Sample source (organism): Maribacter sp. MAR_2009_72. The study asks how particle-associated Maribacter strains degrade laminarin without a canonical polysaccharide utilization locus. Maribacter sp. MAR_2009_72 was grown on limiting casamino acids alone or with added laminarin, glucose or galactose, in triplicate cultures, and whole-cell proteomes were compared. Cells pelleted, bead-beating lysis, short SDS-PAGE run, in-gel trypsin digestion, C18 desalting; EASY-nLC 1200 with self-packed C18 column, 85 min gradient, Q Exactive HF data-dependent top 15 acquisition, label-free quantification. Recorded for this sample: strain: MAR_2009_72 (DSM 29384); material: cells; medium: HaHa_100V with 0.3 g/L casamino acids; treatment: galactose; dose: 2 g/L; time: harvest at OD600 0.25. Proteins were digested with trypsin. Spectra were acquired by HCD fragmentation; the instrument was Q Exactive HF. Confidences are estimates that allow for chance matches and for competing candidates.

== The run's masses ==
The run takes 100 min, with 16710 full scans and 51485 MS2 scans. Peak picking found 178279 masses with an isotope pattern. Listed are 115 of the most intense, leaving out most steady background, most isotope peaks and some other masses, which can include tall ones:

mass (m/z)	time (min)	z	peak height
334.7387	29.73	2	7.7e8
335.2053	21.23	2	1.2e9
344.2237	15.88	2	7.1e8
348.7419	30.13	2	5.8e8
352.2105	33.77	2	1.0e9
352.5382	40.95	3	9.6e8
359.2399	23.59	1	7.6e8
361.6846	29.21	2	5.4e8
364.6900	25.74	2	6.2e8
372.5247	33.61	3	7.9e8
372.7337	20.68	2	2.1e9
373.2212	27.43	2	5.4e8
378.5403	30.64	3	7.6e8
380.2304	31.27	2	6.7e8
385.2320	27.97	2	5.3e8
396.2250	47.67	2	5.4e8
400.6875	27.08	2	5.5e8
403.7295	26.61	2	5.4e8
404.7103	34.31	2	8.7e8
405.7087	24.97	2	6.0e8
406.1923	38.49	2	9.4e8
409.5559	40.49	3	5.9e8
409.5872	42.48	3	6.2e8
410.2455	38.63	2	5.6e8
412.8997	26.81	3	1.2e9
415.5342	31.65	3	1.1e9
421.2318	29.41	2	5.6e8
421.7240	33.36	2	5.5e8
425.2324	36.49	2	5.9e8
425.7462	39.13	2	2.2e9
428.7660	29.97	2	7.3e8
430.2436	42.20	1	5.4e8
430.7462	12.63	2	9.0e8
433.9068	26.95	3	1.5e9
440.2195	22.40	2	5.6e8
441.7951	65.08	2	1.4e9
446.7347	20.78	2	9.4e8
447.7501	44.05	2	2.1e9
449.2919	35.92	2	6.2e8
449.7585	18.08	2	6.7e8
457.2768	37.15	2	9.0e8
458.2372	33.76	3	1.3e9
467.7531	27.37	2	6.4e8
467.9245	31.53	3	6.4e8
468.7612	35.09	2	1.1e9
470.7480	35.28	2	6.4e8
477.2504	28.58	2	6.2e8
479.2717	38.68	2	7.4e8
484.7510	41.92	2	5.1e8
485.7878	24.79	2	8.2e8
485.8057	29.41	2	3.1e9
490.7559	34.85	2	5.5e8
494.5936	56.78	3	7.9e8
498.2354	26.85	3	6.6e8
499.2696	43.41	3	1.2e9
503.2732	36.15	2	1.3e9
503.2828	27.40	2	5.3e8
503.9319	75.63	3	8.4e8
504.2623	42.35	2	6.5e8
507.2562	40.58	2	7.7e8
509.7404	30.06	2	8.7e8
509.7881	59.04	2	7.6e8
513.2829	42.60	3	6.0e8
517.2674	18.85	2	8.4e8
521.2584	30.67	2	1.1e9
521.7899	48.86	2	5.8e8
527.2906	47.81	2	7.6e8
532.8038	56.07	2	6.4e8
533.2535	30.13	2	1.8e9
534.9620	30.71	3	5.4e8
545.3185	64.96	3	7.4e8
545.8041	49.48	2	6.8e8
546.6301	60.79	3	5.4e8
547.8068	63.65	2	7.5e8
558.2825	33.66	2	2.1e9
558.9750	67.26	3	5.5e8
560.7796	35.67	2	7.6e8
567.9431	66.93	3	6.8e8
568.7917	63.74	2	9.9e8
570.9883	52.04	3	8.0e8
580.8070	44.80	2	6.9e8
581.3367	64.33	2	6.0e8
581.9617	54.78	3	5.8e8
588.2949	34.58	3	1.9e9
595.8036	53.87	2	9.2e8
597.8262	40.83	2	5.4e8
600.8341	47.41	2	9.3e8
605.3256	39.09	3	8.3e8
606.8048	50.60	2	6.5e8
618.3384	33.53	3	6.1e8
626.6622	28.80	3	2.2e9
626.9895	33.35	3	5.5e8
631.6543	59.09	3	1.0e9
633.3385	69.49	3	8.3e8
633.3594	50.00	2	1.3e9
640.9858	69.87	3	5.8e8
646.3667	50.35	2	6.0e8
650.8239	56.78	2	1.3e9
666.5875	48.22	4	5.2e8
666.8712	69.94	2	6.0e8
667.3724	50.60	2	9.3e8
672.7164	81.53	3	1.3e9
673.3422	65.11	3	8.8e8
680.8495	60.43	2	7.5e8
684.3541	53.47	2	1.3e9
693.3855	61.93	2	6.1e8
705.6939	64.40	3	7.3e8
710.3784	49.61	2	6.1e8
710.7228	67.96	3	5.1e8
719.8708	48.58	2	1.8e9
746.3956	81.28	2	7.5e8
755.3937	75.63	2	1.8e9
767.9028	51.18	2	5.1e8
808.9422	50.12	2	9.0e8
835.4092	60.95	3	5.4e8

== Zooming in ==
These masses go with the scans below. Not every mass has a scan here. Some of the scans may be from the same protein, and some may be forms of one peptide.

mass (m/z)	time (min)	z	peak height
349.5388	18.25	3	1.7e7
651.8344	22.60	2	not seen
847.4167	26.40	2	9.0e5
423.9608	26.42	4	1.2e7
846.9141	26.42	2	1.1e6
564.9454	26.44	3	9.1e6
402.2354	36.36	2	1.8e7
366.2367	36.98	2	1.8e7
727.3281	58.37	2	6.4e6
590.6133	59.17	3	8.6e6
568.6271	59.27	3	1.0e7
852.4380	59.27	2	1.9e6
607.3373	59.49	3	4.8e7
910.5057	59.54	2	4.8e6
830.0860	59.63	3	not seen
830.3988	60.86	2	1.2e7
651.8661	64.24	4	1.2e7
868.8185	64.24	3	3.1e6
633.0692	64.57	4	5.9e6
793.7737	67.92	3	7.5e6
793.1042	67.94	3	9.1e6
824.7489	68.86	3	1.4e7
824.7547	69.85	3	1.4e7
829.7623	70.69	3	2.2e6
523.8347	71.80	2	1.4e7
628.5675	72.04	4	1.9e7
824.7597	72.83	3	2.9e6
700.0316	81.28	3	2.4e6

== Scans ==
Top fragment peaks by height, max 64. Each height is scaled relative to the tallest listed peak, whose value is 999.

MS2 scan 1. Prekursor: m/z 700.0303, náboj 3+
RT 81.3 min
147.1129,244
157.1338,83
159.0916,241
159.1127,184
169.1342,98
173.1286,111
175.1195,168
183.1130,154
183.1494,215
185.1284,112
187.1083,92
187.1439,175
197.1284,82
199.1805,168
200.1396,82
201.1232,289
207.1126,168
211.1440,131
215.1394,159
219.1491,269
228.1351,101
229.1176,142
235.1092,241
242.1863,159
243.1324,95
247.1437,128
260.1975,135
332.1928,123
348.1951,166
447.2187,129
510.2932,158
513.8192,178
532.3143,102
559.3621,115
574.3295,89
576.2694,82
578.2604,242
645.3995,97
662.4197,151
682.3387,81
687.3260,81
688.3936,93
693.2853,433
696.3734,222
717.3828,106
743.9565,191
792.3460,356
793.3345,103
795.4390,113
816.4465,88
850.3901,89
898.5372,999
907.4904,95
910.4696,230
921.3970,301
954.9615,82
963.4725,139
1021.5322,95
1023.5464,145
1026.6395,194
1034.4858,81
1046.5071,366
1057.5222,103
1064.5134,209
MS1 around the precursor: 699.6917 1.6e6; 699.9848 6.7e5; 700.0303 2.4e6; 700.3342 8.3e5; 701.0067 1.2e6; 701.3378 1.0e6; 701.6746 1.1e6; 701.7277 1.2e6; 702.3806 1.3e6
What it could be: {"VFPISNWTELDVWSYIK isolated at M+1": "very strong"}
Protein: Sulfate adenylyltransferase subunit 2 (SAMN05192540_0400, A0A1H4JIV1, Maribacter dokdonensis)
Labelled peaks: y1 = 147.11, y2 = 260.20, y4 = 510.29, y5 = 696.37, y6 = 795.44, y7 = 910.47, y8 = 1023.55, b2 = 247.14, y2-H2O = 242.19, a2 = 219.15, imm. W = 159.09

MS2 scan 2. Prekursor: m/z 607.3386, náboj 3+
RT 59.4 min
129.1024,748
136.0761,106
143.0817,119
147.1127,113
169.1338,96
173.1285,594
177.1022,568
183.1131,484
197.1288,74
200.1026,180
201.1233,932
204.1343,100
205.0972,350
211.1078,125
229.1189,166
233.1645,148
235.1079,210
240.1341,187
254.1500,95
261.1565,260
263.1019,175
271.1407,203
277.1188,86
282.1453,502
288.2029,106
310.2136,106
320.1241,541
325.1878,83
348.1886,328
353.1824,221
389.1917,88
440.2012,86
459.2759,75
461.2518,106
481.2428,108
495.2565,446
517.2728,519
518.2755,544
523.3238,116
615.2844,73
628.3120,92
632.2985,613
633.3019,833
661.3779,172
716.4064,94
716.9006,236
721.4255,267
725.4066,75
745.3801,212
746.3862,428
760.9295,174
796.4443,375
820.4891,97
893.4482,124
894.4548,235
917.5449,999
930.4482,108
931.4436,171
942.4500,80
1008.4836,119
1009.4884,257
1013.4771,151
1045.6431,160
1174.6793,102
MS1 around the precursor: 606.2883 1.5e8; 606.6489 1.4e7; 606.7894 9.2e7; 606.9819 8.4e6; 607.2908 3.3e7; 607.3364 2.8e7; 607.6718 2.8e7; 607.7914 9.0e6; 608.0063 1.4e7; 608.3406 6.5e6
What it could be: {"EVAAQFEKPVLLFSGGK": "very strong"}
Protein: Sulfate adenylyltransferase subunit 2 (SAMN05192540_0400, A0A1H4JIV1, Maribacter dokdonensis)
Labelled peaks: y1 = 147.11, y2 = 204.13, y3 = 261.16, y4 = 348.19, y5 = 495.26, y7 = 721.43, y8 = 820.49, y9 = 917.54, y9^2 = 459.28, y10 = 1045.64, y10^2 = 523.32, y11 = 1174.68, y12^2 = 661.38, y13^2 = 725.41, y14^2 = 760.93, y15^2 = 796.44, b2 = 229.12, y1-H2O = 129.10, y13-H2O^2 = 716.41, y13-NH3^2 = 716.90, b2-H2O = 211.11, b3-H2O = 282.15, b4-H2O = 353.18, b5-H2O = 481.24, b6-H2O = 628.31, a2 = 201.12, AAQ internal = 271.14, PVL internal = 310.21

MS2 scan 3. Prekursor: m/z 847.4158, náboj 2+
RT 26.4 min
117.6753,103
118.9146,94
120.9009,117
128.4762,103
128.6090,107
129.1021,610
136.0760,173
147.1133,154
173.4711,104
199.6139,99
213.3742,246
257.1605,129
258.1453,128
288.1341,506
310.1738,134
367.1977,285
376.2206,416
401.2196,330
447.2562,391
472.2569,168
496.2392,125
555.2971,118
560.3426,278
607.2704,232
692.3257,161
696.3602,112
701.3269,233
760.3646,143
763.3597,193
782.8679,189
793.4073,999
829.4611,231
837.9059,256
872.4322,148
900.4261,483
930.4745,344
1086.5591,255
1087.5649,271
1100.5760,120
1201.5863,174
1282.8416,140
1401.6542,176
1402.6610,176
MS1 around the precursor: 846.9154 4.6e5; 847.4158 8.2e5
What it could be: {"KYAEDGVHPTVEGYK isolated at M+1": "very strong"}
Labelled peaks: y1 = 147.11, y2 = 310.17, y3 = 367.20, y4 = 496.24, y6 = 696.36, y7 = 793.41, y8 = 930.47, y10 = 1086.56, y11 = 1201.59, y13 = 1401.65, y13^2 = 701.33, y14^2 = 782.87, b5 = 607.27, b7 = 763.36, b8 = 900.43, b13^2 = 692.33, y1-H2O = 129.10, parent-H2O^2 = 837.91, imm. Y = 136.08, y10+i = 1087.56, y13+i = 1402.66

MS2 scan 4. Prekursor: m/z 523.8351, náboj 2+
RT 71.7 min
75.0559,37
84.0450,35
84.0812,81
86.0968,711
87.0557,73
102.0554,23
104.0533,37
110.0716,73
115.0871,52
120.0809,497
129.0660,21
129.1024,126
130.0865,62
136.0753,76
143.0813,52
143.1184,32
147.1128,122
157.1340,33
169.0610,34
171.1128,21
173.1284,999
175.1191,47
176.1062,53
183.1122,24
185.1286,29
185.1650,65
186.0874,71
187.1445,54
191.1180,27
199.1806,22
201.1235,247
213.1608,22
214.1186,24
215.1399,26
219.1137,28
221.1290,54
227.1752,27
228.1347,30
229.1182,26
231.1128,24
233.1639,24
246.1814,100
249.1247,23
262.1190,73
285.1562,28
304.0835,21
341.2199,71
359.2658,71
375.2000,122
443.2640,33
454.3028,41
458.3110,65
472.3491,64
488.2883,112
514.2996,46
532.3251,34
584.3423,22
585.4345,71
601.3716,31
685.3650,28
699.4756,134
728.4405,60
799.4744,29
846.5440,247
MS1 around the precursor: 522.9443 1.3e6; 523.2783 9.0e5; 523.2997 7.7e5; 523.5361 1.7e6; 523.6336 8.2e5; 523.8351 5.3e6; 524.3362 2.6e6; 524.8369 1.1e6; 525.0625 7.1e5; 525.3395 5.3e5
What it could be: {"SLFNLLIVK": "strong", "SLFNLLLVK": "very weak"}
I/L variants: identical fragment masses.
Protein: Argininosuccinate lyase (argH, A0A1H4K3C8, Maribacter dokdonensis)
Labelled peaks (top candidate): y1 = 147.11, y2 = 246.18, y3 = 359.27, y4 = 472.35, y5 = 585.43, y6 = 699.48, y7 = 846.54, b2 = 201.12, y1-H2O = 129.10, y1-NH3 = 130.09, b2-H2O = 183.11, a2 = 173.13, IV-CO internal = 185.17, LL-CO internal = 199.18, IV internal = 213.16, LL internal = 227.18, NL internal = 228.13, FN internal = 262.12, NLL internal = 341.22, LFN internal = 375.20, NLLI internal = 454.30, LFNL internal = 488.29, imm. K-NH3 = 84.08, imm. L/I = 86.10, imm. N = 87.06, imm. F = 120.08

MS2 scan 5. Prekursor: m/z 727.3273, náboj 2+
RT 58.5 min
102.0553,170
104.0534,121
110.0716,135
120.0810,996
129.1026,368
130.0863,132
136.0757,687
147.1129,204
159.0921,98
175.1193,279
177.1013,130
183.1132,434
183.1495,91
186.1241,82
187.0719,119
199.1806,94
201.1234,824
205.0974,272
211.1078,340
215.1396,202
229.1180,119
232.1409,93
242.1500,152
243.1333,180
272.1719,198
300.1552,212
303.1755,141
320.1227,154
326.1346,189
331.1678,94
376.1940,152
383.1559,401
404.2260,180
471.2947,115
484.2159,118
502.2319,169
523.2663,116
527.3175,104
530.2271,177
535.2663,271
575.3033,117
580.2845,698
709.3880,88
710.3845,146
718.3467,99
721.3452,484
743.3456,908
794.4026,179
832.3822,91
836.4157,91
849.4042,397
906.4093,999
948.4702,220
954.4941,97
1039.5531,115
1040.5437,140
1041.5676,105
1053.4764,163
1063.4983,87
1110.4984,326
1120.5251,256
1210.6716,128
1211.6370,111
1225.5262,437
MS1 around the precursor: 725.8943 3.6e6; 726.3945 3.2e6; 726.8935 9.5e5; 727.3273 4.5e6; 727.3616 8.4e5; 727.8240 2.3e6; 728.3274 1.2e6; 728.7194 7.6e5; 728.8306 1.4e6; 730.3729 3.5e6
What it could be: {"FGEGDVQWMTAGR": "very strong"}
Protein: Pirin (SAMN05192545_1625, A0ABY0UEU7, Maribacter dokdonensis)
Labelled peaks: y1 = 175.12, y2 = 232.14, y3 = 303.18, y4 = 404.23, y5 = 535.27, y6 = 721.35, y7 = 849.40, y8 = 948.47, y9 = 1063.50, y10 = 1120.53, b2 = 205.10, y7-NH3 = 832.38, a2 = 177.10, imm. E = 102.06, imm. M = 104.05, imm. F = 120.08, imm. W = 159.09
Apparently also in the isolation window: EVDGFYYGFSNR, 2+, precursor 727.32. Ions: b2 = 229.12, y3 = 376.19, y4 = 523.27, y5 = 580.28, y6 = 743.35, y7 = 906.41, y8 = 1053.48, y9 = 1110.50, y10 = 1225.53

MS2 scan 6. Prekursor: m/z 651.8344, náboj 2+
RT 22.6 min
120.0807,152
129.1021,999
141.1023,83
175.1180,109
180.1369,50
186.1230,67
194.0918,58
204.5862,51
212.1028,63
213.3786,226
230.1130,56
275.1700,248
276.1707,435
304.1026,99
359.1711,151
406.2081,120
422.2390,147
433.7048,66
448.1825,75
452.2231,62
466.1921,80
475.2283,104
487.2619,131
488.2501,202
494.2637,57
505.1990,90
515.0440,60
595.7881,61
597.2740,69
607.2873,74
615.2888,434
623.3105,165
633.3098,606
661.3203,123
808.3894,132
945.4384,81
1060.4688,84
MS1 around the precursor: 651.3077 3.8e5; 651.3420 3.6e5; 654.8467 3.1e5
What it could be: {"KIDHFTVGNDR isolated at M+1": "strong"}
Protein: Argininosuccinate lyase (argH, A0A1H4K3C8, Maribacter dokdonensis)
Labelled peaks: y1 = 175.12, y6 = 661.32, y7 = 808.39, y8 = 945.44, y9 = 1060.47, b4 = 494.26, imm. F = 120.08

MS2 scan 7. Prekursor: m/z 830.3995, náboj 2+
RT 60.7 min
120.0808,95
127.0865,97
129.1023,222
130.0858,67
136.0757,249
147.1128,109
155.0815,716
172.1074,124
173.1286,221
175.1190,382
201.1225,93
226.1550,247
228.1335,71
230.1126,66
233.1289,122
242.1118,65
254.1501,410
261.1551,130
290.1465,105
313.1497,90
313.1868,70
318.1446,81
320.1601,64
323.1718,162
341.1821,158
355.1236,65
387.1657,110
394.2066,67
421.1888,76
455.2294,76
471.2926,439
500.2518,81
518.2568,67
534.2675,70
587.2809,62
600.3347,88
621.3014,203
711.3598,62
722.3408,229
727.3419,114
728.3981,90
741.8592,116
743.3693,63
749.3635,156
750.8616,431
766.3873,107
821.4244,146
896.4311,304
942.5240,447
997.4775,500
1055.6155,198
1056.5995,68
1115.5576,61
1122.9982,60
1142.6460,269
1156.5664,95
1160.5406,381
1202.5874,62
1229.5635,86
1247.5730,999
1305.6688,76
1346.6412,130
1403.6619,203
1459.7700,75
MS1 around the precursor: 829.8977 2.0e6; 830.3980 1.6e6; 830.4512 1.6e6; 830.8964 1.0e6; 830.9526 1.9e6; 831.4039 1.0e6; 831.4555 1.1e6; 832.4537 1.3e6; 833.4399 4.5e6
What it could be: {"ASPGVSYTFQSLMDR isolated at M+1": "very strong"}
Labelled peaks: y1 = 175.12, y2 = 290.15, y3 = 421.19, y4 = 534.27, y5 = 621.30, y6 = 749.36, y7 = 896.43, y8 = 997.48, y9 = 1160.54, y10 = 1247.57, y11 = 1346.64, y12 = 1403.66, y13^2 = 750.86, b4 = 313.15, y10-H2O = 1229.56, y13-H2O^2 = 741.86, b5-H2O = 394.21, a3 = 228.13, PG-CO internal = 127.09, PG internal = 155.08, SL-CO internal = 173.13, SL internal = 201.12, SPG internal = 242.11, PGV internal = 254.15, SPGV internal = 341.18, imm. F = 120.08, imm. Y = 136.08

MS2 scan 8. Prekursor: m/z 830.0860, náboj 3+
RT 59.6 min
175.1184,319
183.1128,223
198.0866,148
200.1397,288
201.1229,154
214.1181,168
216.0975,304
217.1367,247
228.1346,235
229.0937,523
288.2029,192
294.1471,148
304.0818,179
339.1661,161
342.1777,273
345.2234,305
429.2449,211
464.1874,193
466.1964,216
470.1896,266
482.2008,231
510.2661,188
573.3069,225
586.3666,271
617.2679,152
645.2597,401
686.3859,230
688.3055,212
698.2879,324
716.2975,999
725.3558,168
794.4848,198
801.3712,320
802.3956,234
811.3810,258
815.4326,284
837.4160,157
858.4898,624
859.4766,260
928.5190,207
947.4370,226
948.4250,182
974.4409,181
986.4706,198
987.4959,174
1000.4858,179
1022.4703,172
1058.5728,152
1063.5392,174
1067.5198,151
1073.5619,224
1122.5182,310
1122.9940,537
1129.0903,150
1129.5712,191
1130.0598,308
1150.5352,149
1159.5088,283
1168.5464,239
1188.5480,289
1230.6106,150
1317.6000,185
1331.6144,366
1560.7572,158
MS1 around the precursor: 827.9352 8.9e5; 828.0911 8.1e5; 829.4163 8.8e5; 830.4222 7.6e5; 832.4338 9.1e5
What it could be: {"NQRPELFDM[Oxidation]LNGQIELGQNVR isolated at M+1": "weak", "NQRPELFDM[Oxidation]LN[Deamidated]GQIELGQNVR": "very weak"}
The extra dalton could be deamidation or an isotope peak.
Protein: Sulfate adenylyltransferase subunit 2 (SAMN05192540_0400, A0A1H4JIV1, Maribacter dokdonensis)
Labelled peaks (top candidate): y1 = 175.12, y5 = 573.31, y6 = 686.39, y7 = 815.43, y8 = 928.52, b8 = 1000.49, b17^2 = 986.47, y17-H2O^2 = 987.50

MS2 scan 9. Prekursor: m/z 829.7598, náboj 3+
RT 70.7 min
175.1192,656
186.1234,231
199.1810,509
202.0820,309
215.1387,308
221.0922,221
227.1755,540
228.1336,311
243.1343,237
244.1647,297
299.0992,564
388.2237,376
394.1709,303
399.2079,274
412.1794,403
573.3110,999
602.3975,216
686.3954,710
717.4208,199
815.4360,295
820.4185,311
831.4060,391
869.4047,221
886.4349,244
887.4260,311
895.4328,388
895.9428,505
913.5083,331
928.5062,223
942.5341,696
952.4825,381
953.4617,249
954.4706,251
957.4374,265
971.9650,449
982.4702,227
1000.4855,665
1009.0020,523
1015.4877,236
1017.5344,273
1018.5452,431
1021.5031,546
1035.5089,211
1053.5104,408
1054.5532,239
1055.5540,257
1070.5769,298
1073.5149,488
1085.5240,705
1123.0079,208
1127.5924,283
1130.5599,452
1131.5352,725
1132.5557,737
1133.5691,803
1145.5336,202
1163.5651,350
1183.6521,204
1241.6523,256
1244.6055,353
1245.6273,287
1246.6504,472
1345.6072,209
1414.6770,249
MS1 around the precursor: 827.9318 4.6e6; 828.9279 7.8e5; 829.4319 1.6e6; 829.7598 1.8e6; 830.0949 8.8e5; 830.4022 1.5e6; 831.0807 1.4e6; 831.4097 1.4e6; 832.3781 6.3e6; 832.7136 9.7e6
What it could be: {"NQRPELFDM[Oxidation]LNGQIELGQNVR": "strong"}
Protein: Sulfate adenylyltransferase subunit 2 (SAMN05192540_0400, A0A1H4JIV1, Maribacter dokdonensis)
Labelled peaks: y1 = 175.12, y5 = 573.31, y6 = 686.40, y7 = 815.44, b3 = 399.21, b8 = 1000.49, b8-H2O = 982.47

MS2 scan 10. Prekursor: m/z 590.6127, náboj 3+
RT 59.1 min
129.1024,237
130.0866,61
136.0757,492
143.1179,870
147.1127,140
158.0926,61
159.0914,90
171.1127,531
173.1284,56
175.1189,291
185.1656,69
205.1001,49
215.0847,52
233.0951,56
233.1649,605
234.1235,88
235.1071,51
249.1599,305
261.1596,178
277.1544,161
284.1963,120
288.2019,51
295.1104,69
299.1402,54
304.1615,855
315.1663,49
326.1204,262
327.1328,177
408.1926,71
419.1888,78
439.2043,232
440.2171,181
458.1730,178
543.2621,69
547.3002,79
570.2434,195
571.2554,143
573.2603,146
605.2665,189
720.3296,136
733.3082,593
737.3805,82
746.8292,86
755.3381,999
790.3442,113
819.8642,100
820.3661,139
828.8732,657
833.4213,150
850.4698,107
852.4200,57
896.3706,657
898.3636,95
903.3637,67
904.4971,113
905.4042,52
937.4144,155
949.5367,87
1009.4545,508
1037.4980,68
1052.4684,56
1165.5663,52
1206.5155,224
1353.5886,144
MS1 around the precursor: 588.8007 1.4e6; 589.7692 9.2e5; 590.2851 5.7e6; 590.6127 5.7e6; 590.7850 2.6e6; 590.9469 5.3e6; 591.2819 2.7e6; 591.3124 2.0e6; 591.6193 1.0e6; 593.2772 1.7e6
What it could be: {"IFSVRDDFGQWDER": "very strong"}
Protein: Sulfate adenylyltransferase subunit 2 (SAMN05192540_0400, A0A1H4JIV1, Maribacter dokdonensis)
Labelled peaks: y1 = 175.12, y2 = 304.16, y3 = 419.19, y4 = 605.27, y6 = 790.34, y7 = 937.41, y12^2 = 755.34, y13^2 = 828.87, b2 = 261.16, b7 = 833.42, b9 = 1037.50, b10 = 1165.57, y1-NH3 = 158.09, y12-NH3^2 = 746.83, y13-H2O^2 = 819.86, y13-NH3^2 = 820.37, a2 = 233.16, imm. W = 159.09

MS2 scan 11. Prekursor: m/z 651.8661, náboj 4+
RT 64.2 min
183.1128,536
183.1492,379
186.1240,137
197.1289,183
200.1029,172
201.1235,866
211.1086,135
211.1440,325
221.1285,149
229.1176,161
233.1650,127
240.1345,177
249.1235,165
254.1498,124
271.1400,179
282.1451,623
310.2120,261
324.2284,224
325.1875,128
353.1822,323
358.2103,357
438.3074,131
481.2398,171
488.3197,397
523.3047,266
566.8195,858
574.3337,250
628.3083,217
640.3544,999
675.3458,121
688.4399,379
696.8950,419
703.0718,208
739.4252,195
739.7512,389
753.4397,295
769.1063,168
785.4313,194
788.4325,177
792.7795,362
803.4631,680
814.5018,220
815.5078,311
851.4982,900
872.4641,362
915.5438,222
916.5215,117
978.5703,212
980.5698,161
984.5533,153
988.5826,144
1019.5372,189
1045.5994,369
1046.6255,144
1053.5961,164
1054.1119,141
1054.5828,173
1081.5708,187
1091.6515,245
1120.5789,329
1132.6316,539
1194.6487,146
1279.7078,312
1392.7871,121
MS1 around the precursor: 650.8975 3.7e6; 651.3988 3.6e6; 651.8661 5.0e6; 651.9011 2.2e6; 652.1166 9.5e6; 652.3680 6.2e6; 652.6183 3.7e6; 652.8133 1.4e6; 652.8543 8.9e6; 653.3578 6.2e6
Compared with scan 2, this peptide measures about 784.44 Da heavier. Recurring here: scan 2's b2. Shifted by that mass, divided by the ion's charge: scan 2's y2 to 988.58 (y9 here), y3 to 1045.60 (y10 here), y4 to 1132.63 (y11 here), y5 to 1279.71 (y12 here), y9^2 to 851.50 (y16^2 here).
What it could be: {"EVAAQFEKPVLLFSGGKDSITLVR": "very strong"}
Protein: Sulfate adenylyltransferase subunit 2 (SAMN05192540_0400, A0A1H4JIV1, Maribacter dokdonensis)
Labelled peaks: y4 = 488.32, y6 = 688.44, y7 = 803.46, y9 = 988.58, y10 = 1045.60, y10^2 = 523.30, y11 = 1132.63, y11^2 = 566.82, y12 = 1279.71, y12^2 = 640.35, y13 = 1392.79, y13^2 = 696.90, y14^2 = 753.44, y16^2 = 851.50, y17^2 = 915.54, y19^2 = 1053.60, y21^3 = 769.11, y22^3 = 792.78, b2 = 229.12, b2-H2O = 211.11, b3-H2O = 282.15, b4-H2O = 353.18, b5-H2O = 481.24, b6-H2O = 628.31, b10-H2O = 1081.57, b11-H2O = 1194.65, a2 = 201.12, GK internal = 186.12, PV internal = 197.13, AQ internal = 200.10, AAQ internal = 271.14, PVL internal = 310.21, KPVL internal = 438.31
Apparently also in the isolation window: ALTFSWLQPNK, 2+, precursor 652.85. Ions: y3 = 358.21, y6 = 785.43, y7 = 872.46, y8 = 1019.54, y9 = 1120.58

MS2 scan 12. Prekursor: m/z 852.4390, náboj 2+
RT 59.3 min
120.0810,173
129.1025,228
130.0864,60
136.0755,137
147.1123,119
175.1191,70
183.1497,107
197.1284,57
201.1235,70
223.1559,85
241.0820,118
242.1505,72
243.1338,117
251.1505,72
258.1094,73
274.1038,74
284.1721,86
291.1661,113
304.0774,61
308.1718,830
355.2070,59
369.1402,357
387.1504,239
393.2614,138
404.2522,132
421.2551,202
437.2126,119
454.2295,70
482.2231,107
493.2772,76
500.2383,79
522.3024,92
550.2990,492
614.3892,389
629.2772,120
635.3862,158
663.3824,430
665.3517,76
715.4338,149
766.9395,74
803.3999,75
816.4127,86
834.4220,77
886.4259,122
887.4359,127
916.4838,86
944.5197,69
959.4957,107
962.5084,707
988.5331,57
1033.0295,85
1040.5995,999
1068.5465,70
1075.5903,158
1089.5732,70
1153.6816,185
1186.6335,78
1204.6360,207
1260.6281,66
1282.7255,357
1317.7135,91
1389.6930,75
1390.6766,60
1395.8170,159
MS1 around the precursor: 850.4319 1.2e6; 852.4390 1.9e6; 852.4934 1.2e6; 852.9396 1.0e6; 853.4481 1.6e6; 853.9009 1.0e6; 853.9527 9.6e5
What it could be: {"EEQIEIPSIYFAHK": "very strong"}
Protein: Sulfate adenylyltransferase subunit 2 (SAMN05192540_0400, A0A1H4JIV1, Maribacter dokdonensis)
Labelled peaks: y1 = 147.11, y2 = 284.17, y3 = 355.21, y8 = 962.51, y9 = 1075.59, y10 = 1204.64, y11 = 1317.71, b3 = 387.15, b4 = 500.24, b5 = 629.28, y1-H2O = 129.10, y1-NH3 = 130.09, y10-H2O = 1186.63, b2-H2O = 241.08, b3-H2O = 369.14, b4-H2O = 482.22, imm. F = 120.08, imm. Y = 136.08

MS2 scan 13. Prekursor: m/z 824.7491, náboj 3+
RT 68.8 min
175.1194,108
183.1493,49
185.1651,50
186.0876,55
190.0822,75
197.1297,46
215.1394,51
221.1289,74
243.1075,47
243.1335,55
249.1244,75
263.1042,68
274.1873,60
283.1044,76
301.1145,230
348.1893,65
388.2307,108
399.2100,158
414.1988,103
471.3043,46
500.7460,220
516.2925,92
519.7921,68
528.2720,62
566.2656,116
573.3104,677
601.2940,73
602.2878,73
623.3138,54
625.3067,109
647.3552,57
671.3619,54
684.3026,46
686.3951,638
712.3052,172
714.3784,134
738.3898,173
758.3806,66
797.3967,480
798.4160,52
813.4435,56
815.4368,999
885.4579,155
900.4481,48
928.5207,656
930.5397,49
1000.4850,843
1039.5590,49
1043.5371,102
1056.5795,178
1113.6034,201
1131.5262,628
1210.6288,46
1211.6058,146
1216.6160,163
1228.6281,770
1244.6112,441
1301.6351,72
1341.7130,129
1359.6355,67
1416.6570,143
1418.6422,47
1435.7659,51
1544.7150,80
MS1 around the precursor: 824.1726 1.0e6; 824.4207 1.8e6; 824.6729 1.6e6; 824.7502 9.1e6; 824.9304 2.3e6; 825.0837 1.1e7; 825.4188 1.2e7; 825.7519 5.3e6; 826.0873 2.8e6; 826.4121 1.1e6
Against scan 9, this peptide measures about 15.03 Da lighter. Recurring here: that scan's b3, b8, y1, y5, y6 and y7.
What it could be: {"NQRPELFDMLN[Deamidated]GQIELGQNVR": "very strong"}
Protein: Sulfate adenylyltransferase subunit 2 (SAMN05192540_0400, A0A1H4JIV1, Maribacter dokdonensis)
Labelled peaks: y1 = 175.12, y2 = 274.19, y3 = 388.23, y4 = 516.29, y5 = 573.31, y6 = 686.40, y7 = 815.44, y8 = 928.52, y9 = 1056.58, y10 = 1113.60, y11 = 1228.63, y12 = 1341.71, y12^2 = 671.36, b2 = 243.11, b3 = 399.21, b5 = 625.31, b6 = 738.39, b7 = 885.46, b8 = 1000.49, b8^2 = 500.75, b9 = 1131.53, b9^2 = 566.27, b10 = 1244.61, b11 = 1359.64, b12 = 1416.66, b13 = 1544.72, y7-NH3 = 798.42, y9-NH3 = 1039.56, y9-H2O^2 = 519.79, y11-H2O = 1210.63, y11-NH3 = 1211.61, a10 = 1216.62, GQ internal = 186.09, EL-CO internal = 215.14, EL internal = 243.13, FD internal = 263.10, N[Deamidated]GQ internal = 301.11, LN[Deamidated]GQ internal = 414.20

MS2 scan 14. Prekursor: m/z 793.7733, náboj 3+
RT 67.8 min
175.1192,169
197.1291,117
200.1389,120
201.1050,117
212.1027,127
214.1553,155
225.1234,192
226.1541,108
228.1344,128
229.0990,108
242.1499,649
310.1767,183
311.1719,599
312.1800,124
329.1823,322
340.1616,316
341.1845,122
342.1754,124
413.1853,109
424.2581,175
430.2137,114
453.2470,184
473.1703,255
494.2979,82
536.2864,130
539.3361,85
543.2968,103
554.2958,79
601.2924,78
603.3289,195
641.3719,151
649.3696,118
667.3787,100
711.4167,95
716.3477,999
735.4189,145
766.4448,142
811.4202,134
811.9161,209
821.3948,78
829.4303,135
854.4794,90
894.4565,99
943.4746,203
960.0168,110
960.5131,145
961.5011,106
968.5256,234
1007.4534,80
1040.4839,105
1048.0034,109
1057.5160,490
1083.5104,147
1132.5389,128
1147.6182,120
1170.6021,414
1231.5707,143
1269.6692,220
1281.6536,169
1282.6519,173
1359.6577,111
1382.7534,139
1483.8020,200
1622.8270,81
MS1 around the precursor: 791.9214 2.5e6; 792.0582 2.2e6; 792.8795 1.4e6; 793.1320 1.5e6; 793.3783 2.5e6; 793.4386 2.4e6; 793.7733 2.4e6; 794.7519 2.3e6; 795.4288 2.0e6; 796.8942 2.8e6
What it could be: {"LQSIPNQLTLVINNLPSGYHR isolated at M+2": "very strong"}
Protein: Argininosuccinate lyase (argH, A0A1H4K3C8, Maribacter dokdonensis)
Labelled peaks: y1 = 175.12, y2 = 312.18, y6 = 716.35, y7 = 829.43, y8 = 943.47, y9 = 1057.52, y10 = 1170.60, y11 = 1269.67, y12 = 1382.75, y13 = 1483.80, y17^2 = 968.53, b2 = 242.15, b3 = 329.18, y7-H2O = 811.42, y9-NH3 = 1040.48, y17-NH3^2 = 960.02, b2-NH3 = 225.12, b3-H2O = 311.17, b4-H2O = 424.26, a2 = 214.16, IN-CO internal = 200.14, PN internal = 212.10, IN internal = 228.13, PNQ internal = 340.16, INN internal = 342.18, IPNQ internal = 453.25, PNQLT internal = 554.30, PNQLTL internal = 667.38, y17-NH3^2+i = 960.51

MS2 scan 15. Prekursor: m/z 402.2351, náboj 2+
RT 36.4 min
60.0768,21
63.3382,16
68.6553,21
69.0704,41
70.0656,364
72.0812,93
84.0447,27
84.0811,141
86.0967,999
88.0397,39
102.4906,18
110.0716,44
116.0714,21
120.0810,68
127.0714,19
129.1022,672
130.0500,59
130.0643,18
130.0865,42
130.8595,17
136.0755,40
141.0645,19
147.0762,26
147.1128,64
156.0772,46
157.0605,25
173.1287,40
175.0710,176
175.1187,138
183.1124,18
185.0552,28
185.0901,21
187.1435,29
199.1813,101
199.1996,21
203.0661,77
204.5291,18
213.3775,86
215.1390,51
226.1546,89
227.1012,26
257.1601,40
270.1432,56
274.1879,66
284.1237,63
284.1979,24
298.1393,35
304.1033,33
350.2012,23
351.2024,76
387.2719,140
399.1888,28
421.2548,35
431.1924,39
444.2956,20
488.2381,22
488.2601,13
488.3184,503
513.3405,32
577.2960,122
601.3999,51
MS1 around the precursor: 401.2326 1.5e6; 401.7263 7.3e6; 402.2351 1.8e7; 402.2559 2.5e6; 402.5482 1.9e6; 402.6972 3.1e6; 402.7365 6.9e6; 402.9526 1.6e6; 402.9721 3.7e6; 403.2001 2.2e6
What it could be: {"DSITLVR": "very strong"}
Protein: Sulfate adenylyltransferase subunit 2 (SAMN05192540_0400, A0A1H4JIV1, Maribacter dokdonensis)
Labelled peaks: y1 = 175.12, y2 = 274.19, y3 = 387.27, y4 = 488.32, y5 = 601.40, b2 = 203.07, y2-NH3 = 257.16, b2-H2O = 185.06, b3-H2O = 298.14, b4-H2O = 399.19, a1 = 88.04, a2 = 175.07, IT-CO internal = 187.14, IT internal = 215.14, imm. V = 72.08, imm. L/I = 86.10

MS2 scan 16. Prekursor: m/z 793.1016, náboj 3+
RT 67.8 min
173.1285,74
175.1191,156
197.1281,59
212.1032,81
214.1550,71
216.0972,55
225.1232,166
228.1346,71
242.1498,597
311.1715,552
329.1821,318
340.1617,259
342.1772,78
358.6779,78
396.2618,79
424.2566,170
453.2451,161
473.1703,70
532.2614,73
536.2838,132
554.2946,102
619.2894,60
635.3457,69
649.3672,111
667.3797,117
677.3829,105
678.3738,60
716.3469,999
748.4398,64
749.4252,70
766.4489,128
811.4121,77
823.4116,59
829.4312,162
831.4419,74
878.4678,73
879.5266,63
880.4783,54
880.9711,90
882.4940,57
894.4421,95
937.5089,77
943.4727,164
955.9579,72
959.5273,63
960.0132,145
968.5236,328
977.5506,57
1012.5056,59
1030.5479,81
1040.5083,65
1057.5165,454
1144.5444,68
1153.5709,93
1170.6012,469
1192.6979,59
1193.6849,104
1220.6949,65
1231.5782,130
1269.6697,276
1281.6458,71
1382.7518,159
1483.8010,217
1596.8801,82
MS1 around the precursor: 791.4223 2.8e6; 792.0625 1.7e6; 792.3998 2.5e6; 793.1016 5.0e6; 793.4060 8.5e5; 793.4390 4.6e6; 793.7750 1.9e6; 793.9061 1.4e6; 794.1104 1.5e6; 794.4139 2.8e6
What it could be: {"LQSIPNQLTLVINNLPSGYHR": "very strong"}
Protein: Argininosuccinate lyase (argH, A0A1H4K3C8, Maribacter dokdonensis)
Labelled peaks: y1 = 175.12, y4 = 532.26, y5 = 619.29, y6 = 716.35, y6^2 = 358.68, y7 = 829.43, y8 = 943.47, y9 = 1057.52, y10 = 1170.60, y11 = 1269.67, y12 = 1382.75, y13 = 1483.80, y14 = 1596.88, y17^2 = 968.52, b2 = 242.15, b3 = 329.18, y10-NH3 = 1153.57, y17-NH3^2 = 960.01, b2-NH3 = 225.12, b3-H2O = 311.17, b4-H2O = 424.26, a2 = 214.16, PN internal = 212.10, QS internal = 216.10, IN internal = 228.13, PNQ internal = 340.16, INN internal = 342.18, IPNQ internal = 453.25, PNQLT internal = 554.29, PNQLTL internal = 667.38

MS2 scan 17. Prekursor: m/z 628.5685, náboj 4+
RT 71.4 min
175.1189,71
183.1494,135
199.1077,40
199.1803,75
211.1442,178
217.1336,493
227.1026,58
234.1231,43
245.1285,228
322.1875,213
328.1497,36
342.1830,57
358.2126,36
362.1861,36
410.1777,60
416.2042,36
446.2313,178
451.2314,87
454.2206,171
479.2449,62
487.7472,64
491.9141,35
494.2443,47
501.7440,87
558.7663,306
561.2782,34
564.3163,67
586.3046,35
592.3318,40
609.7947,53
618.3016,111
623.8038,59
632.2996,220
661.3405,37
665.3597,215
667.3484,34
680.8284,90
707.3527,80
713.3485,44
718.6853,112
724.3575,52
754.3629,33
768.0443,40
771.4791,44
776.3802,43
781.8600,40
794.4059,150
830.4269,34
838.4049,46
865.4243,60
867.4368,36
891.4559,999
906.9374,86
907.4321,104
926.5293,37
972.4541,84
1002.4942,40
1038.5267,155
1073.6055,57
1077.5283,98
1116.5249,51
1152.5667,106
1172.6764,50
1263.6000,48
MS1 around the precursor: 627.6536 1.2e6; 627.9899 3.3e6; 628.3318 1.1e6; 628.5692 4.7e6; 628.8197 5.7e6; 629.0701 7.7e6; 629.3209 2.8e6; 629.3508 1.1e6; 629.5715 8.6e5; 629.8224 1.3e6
What it could be: {"IPFPLMHIDTGHNFPETIEFR": "very strong"}
Protein: Sulfate adenylyltransferase subunit 2 (SAMN05192540_0400, A0A1H4JIV1, Maribacter dokdonensis)
Labelled peaks: y1 = 175.12, y2 = 322.19, y3 = 451.23, y4 = 564.32, y5 = 665.36, y6 = 794.41, y7 = 891.46, y7^2 = 446.23, y8 = 1038.53, y9 = 1152.57, y12^2 = 724.36, y13^2 = 781.86, y14^2 = 838.40, y15^2 = 906.94, y16^2 = 972.45, y18^2 = 1077.53, y18^3 = 718.69, b2 = 211.14, b3 = 358.21, b13^3 = 491.91, a2 = 183.15, PE-CO internal = 199.11, PF-CO internal = 217.13, PE internal = 227.10, PF internal = 245.13, PET internal = 328.15, PFP internal = 342.18, TGHN internal = 410.18, PLMH internal = 479.24, PFPLM internal = 586.30, PLMHI internal = 592.33, PLMHID internal = 707.35, y15^2+i = 907.43

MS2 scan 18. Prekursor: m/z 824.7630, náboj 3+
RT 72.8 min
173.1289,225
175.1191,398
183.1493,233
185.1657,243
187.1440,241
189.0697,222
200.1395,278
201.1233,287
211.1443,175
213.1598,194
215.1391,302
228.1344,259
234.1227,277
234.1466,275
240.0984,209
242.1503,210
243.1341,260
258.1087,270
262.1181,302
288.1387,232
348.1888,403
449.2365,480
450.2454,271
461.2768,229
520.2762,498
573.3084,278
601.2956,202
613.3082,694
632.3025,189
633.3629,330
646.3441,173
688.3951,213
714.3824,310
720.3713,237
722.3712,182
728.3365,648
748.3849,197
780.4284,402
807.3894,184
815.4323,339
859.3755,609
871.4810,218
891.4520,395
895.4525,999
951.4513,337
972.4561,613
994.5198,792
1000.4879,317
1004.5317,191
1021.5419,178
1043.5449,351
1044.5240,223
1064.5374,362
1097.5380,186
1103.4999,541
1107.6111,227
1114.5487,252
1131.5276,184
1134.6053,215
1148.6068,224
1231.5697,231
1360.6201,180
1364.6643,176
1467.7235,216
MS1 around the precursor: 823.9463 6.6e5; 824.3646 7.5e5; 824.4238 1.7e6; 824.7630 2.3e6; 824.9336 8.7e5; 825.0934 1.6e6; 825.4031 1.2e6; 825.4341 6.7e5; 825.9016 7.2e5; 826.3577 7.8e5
What it could be: {"NQRPELFDMLNGQIELGQNVR isolated at M+1": "weak", "NQRPELFDMLN[Deamidated]GQIELGQNVR": "very weak"}
The extra dalton could be deamidation or an isotope peak.
Protein: Sulfate adenylyltransferase subunit 2 (SAMN05192540_0400, A0A1H4JIV1, Maribacter dokdonensis), if the peptide is right
Labelled peaks (top candidate): y1 = 175.12, y5 = 573.31, y7 = 815.43, b8 = 1000.49, b9 = 1131.53, y9-NH3^2 = 520.28, b6-H2O = 720.37

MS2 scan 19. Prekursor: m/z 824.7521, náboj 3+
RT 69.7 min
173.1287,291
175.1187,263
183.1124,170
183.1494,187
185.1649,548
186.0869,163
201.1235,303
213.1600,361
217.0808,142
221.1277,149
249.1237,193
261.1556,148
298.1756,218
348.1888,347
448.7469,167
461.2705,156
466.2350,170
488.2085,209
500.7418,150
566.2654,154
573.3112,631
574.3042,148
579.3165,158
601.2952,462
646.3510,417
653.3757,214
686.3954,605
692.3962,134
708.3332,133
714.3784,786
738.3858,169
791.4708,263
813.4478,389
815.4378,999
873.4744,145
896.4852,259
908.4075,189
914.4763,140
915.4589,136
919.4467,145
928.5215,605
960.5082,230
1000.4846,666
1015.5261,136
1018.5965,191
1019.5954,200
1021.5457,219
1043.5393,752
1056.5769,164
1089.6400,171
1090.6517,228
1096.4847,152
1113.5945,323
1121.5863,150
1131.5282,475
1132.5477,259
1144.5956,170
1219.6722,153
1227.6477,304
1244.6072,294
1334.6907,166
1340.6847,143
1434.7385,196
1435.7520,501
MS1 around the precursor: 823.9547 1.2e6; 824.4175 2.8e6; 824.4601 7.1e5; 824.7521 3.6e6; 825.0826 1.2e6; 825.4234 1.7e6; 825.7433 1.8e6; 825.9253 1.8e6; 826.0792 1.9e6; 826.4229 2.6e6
What it could be: {"NQRPELFDMLNGQIELGQNVR isolated at M+1": "very strong"}
Protein: Sulfate adenylyltransferase subunit 2 (SAMN05192540_0400, A0A1H4JIV1, Maribacter dokdonensis)
Labelled peaks: y1 = 175.12, y5 = 573.31, y6 = 686.40, y7 = 815.44, y8 = 928.52, y9 = 1056.58, y10 = 1113.59, y11 = 1227.65, b6 = 738.39, b8 = 1000.48, b8^2 = 500.74, b9 = 1131.53, b9^2 = 566.27, b10 = 1244.61, b12^2 = 708.33, y16-NH3^2 = 915.46

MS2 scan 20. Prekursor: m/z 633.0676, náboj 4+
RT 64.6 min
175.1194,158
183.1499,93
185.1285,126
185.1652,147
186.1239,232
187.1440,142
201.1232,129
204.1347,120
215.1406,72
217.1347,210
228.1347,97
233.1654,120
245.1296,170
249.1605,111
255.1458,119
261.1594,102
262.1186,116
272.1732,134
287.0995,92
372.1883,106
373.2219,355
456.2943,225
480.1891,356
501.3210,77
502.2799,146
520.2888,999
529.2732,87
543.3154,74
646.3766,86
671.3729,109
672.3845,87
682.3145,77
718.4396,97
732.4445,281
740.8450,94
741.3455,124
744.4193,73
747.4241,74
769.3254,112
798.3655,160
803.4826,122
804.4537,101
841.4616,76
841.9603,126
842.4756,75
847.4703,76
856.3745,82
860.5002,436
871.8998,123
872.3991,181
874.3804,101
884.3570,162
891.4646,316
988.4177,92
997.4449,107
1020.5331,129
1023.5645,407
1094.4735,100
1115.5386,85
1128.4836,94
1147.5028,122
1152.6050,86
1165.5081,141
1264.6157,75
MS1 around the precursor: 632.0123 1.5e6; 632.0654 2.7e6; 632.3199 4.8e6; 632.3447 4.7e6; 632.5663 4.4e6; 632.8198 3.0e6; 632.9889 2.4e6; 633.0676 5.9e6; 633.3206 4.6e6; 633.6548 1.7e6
What it could be: {"ALFNFQKPDKVIMIDSSDFEGK": "strong"}
Labelled peaks: y2 = 204.13, y6 = 682.31, y7 = 769.33, y8 = 884.36, y9 = 997.44, y10 = 1128.48, b2 = 185.13, y2-H2O = 186.12

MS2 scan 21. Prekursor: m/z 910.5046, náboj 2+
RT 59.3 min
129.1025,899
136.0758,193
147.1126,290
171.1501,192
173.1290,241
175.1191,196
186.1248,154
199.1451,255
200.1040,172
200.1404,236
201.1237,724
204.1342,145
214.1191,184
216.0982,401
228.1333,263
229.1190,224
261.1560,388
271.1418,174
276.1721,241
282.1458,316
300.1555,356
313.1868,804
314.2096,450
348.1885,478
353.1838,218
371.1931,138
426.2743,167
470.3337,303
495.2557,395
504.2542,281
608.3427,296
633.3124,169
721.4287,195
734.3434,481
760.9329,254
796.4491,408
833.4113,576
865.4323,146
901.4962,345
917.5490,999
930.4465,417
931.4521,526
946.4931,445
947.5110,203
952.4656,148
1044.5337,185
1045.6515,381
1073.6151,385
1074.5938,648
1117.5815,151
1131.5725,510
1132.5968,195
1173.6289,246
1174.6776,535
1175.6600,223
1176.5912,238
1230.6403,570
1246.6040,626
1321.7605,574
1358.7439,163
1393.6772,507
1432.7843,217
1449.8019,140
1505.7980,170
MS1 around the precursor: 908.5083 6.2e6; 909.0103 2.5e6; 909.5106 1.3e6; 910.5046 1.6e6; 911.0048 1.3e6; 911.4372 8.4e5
Same neutral mass as scan 2, in a different charge state and at about the same time. The peaks in common include that scan's y4, y5, y7, y9, y10, y11, y14^2 and y15^2.
What it could be: {"EVAAQFEKPVLLFSGGK": "very strong"}
Protein: Sulfate adenylyltransferase subunit 2 (SAMN05192540_0400, A0A1H4JIV1, Maribacter dokdonensis)
Labelled peaks: y1 = 147.11, y2 = 204.13, y3 = 261.16, y4 = 348.19, y5 = 495.26, y6 = 608.34, y7 = 721.43, y9 = 917.55, y10 = 1045.65, y11 = 1174.68, y12 = 1321.76, y13 = 1449.80, y14^2 = 760.93, y15^2 = 796.45, b2 = 229.12, b3 = 300.16, b4 = 371.19, y1-H2O = 129.10, y2-H2O = 186.12, y13-NH3 = 1432.78, b3-H2O = 282.15, b4-H2O = 353.18, a2 = 201.12, parent-H2O^2 = 901.50, AAQ internal = 271.14

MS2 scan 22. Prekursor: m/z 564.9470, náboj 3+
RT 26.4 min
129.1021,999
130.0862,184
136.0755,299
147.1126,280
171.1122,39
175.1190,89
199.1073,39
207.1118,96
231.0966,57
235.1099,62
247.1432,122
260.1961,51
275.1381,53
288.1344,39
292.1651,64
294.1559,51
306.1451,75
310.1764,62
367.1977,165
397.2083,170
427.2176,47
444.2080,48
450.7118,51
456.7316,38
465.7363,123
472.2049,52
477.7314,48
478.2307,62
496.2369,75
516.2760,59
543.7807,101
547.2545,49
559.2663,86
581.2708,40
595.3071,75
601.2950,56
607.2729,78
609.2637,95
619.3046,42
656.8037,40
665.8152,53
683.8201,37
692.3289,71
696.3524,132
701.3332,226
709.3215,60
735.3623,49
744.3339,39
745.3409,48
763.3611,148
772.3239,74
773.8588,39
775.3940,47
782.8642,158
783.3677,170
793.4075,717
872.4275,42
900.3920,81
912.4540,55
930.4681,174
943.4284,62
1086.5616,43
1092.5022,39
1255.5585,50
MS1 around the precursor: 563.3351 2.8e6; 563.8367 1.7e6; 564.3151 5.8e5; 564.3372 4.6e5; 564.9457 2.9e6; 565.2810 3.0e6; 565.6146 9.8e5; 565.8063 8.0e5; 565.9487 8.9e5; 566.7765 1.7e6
What it could be: {"KYAEDGVHPTVEGYK": "very strong"}
Labelled peaks: y1 = 147.11, y2 = 310.18, y3 = 367.20, y4 = 496.24, y5 = 595.31, y6 = 696.35, y7 = 793.41, y7^2 = 397.21, y8 = 930.47, y8^2 = 465.74, y10 = 1086.56, y10^2 = 543.78, y11^2 = 601.30, y12^2 = 665.82, y13^2 = 701.33, y14^2 = 782.86, b2 = 292.17, b5 = 607.27, b7 = 763.36, b8^2 = 450.71, b13^2 = 692.33, b14^2 = 773.86, y1-H2O = 129.10, y1-NH3 = 130.09, y4-H2O = 478.23, y7-H2O = 775.39, y8-H2O = 912.45, y8-H2O^2 = 456.73, y12-H2O^2 = 656.80, b2-NH3 = 275.14, b7-H2O = 745.34, b13-NH3^2 = 683.82, a7 = 735.36, parent-NH3^3 = 559.27, PT-CO internal = 171.11, PT internal = 199.11, GVH internal = 294.16, PTVE internal = 427.22, imm. Y = 136.08, y14^2+i = 783.37

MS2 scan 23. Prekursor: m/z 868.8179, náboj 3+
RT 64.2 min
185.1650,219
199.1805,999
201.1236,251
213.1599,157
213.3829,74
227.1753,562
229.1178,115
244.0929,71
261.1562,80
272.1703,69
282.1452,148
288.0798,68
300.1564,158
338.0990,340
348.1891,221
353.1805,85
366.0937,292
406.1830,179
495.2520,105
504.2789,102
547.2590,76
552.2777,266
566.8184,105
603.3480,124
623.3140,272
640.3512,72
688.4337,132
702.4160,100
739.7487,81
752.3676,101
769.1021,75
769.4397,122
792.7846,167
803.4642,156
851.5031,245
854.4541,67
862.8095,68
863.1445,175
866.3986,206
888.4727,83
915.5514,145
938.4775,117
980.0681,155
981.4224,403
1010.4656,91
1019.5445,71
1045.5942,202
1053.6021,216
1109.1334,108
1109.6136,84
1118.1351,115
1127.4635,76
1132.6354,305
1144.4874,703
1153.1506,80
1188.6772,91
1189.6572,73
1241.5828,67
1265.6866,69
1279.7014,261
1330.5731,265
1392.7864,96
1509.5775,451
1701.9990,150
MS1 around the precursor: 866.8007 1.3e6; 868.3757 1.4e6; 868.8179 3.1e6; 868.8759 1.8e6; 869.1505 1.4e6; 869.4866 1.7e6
Same neutral mass as scan 11, in a different charge state and at about the same time. Recurring here: scan 11's y12, y12^2, y13, y16^2, y17^2, y19^2, y21^3 and y22^3.
What it could be: {"EVAAQFEKPVLLFSGGKDSITLVR": "very strong"}
Protein: Sulfate adenylyltransferase subunit 2 (SAMN05192540_0400, A0A1H4JIV1, Maribacter dokdonensis)
Labelled peaks: y6 = 688.43, y7 = 803.46, y10 = 1045.59, y11 = 1132.64, y11^2 = 566.82, y12 = 1279.70, y12^2 = 640.35, y13 = 1392.79, y16 = 1702.00, y16^2 = 851.50, y17^2 = 915.55, y18^2 = 980.07, y19^2 = 1053.60, y21^2 = 1153.15, y21^3 = 769.10, y22^2 = 1188.68, y22^3 = 792.78, b2 = 229.12, b3 = 300.16, y20-NH3^2 = 1109.13, b3-H2O = 282.15, b4-H2O = 353.18, a2 = 201.12, parent-H2O^3 = 862.81, parent-NH3^3 = 863.14, y21^3+i = 769.44

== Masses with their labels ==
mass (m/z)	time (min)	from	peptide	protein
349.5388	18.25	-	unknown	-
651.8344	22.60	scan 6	KIDHFTVGNDR isolated at M+1	argH
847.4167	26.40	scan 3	KYAEDGVHPTVEGYK isolated at M+1	-
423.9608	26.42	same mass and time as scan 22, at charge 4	KYAEDGVHPTVEGYK	-
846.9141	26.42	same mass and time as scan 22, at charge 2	KYAEDGVHPTVEGYK	-
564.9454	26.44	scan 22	KYAEDGVHPTVEGYK	-
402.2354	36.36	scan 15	DSITLVR	Sulfate adenylyltransferase subunit 2 (A0A1H4JIV1)
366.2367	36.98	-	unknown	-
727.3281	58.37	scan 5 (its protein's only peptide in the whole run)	FGEGDVQWMTAGR	Pirin (A0ABY0UEU7) (rests on one peptide)
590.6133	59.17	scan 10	IFSVRDDFGQWDER	Sulfate adenylyltransferase subunit 2 (A0A1H4JIV1)
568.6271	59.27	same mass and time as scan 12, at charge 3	EEQIEIPSIYFAHK	Sulfate adenylyltransferase subunit 2 (A0A1H4JIV1)
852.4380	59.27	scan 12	EEQIEIPSIYFAHK	Sulfate adenylyltransferase subunit 2 (A0A1H4JIV1)
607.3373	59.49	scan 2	EVAAQFEKPVLLFSGGK	Sulfate adenylyltransferase subunit 2 (A0A1H4JIV1)
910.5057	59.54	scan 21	EVAAQFEKPVLLFSGGK	Sulfate adenylyltransferase subunit 2 (A0A1H4JIV1)
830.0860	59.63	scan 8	NQRPELFDM[Oxidation]LNGQIELGQNVR isolated at M+1 (uncertain)	Sulfate adenylyltransferase subunit 2 (A0A1H4JIV1)
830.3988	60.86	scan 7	ASPGVSYTFQSLMDR isolated at M+1	-
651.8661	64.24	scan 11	EVAAQFEKPVLLFSGGKDSITLVR	Sulfate adenylyltransferase subunit 2 (A0A1H4JIV1)
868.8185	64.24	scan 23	EVAAQFEKPVLLFSGGKDSITLVR	Sulfate adenylyltransferase subunit 2 (A0A1H4JIV1)
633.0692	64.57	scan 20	ALFNFQKPDKVIMIDSSDFEGK	-
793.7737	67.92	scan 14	LQSIPNQLTLVINNLPSGYHR isolated at M+2	argH
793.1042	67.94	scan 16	LQSIPNQLTLVINNLPSGYHR	argH
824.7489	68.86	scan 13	NQRPELFDMLN[Deamidated]GQIELGQNVR	Sulfate adenylyltransferase subunit 2 (A0A1H4JIV1)
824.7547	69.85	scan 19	NQRPELFDMLNGQIELGQNVR isolated at M+1	Sulfate adenylyltransferase subunit 2 (A0A1H4JIV1)
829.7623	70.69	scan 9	NQRPELFDM[Oxidation]LNGQIELGQNVR	Sulfate adenylyltransferase subunit 2 (A0A1H4JIV1)
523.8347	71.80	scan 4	SLFNLLIVK	argH
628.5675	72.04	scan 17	IPFPLMHIDTGHNFPETIEFR	Sulfate adenylyltransferase subunit 2 (A0A1H4JIV1)
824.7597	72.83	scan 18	NQRPELFDMLNGQIELGQNVR isolated at M+1 (only a guess)	Sulfate adenylyltransferase subunit 2 (A0A1H4JIV1), if the peptide is right
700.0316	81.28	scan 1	VFPISNWTELDVWSYIK isolated at M+1	Sulfate adenylyltransferase subunit 2 (A0A1H4JIV1)

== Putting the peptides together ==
- Scans 1, 2, 8, 9, 10, 11, 12, 13, 15, 17, 19, 21 and 23: 8 peptides of Sulfate adenylyltransferase subunit 2 (SAMN05192540_0400, A0A1H4JIV1, Maribacter dokdonensis). These scans cover residues 36-59, 70-90 and 162-227 of its 316 residues. Scan 18 may belong here too.
- Scans 4, 6, 14 and 16: 3 peptides of Argininosuccinate lyase (argH, A0A1H4K3C8, Maribacter dokdonensis). These scans cover residues 13-23, 133-141 and 299-319 of its 426 residues.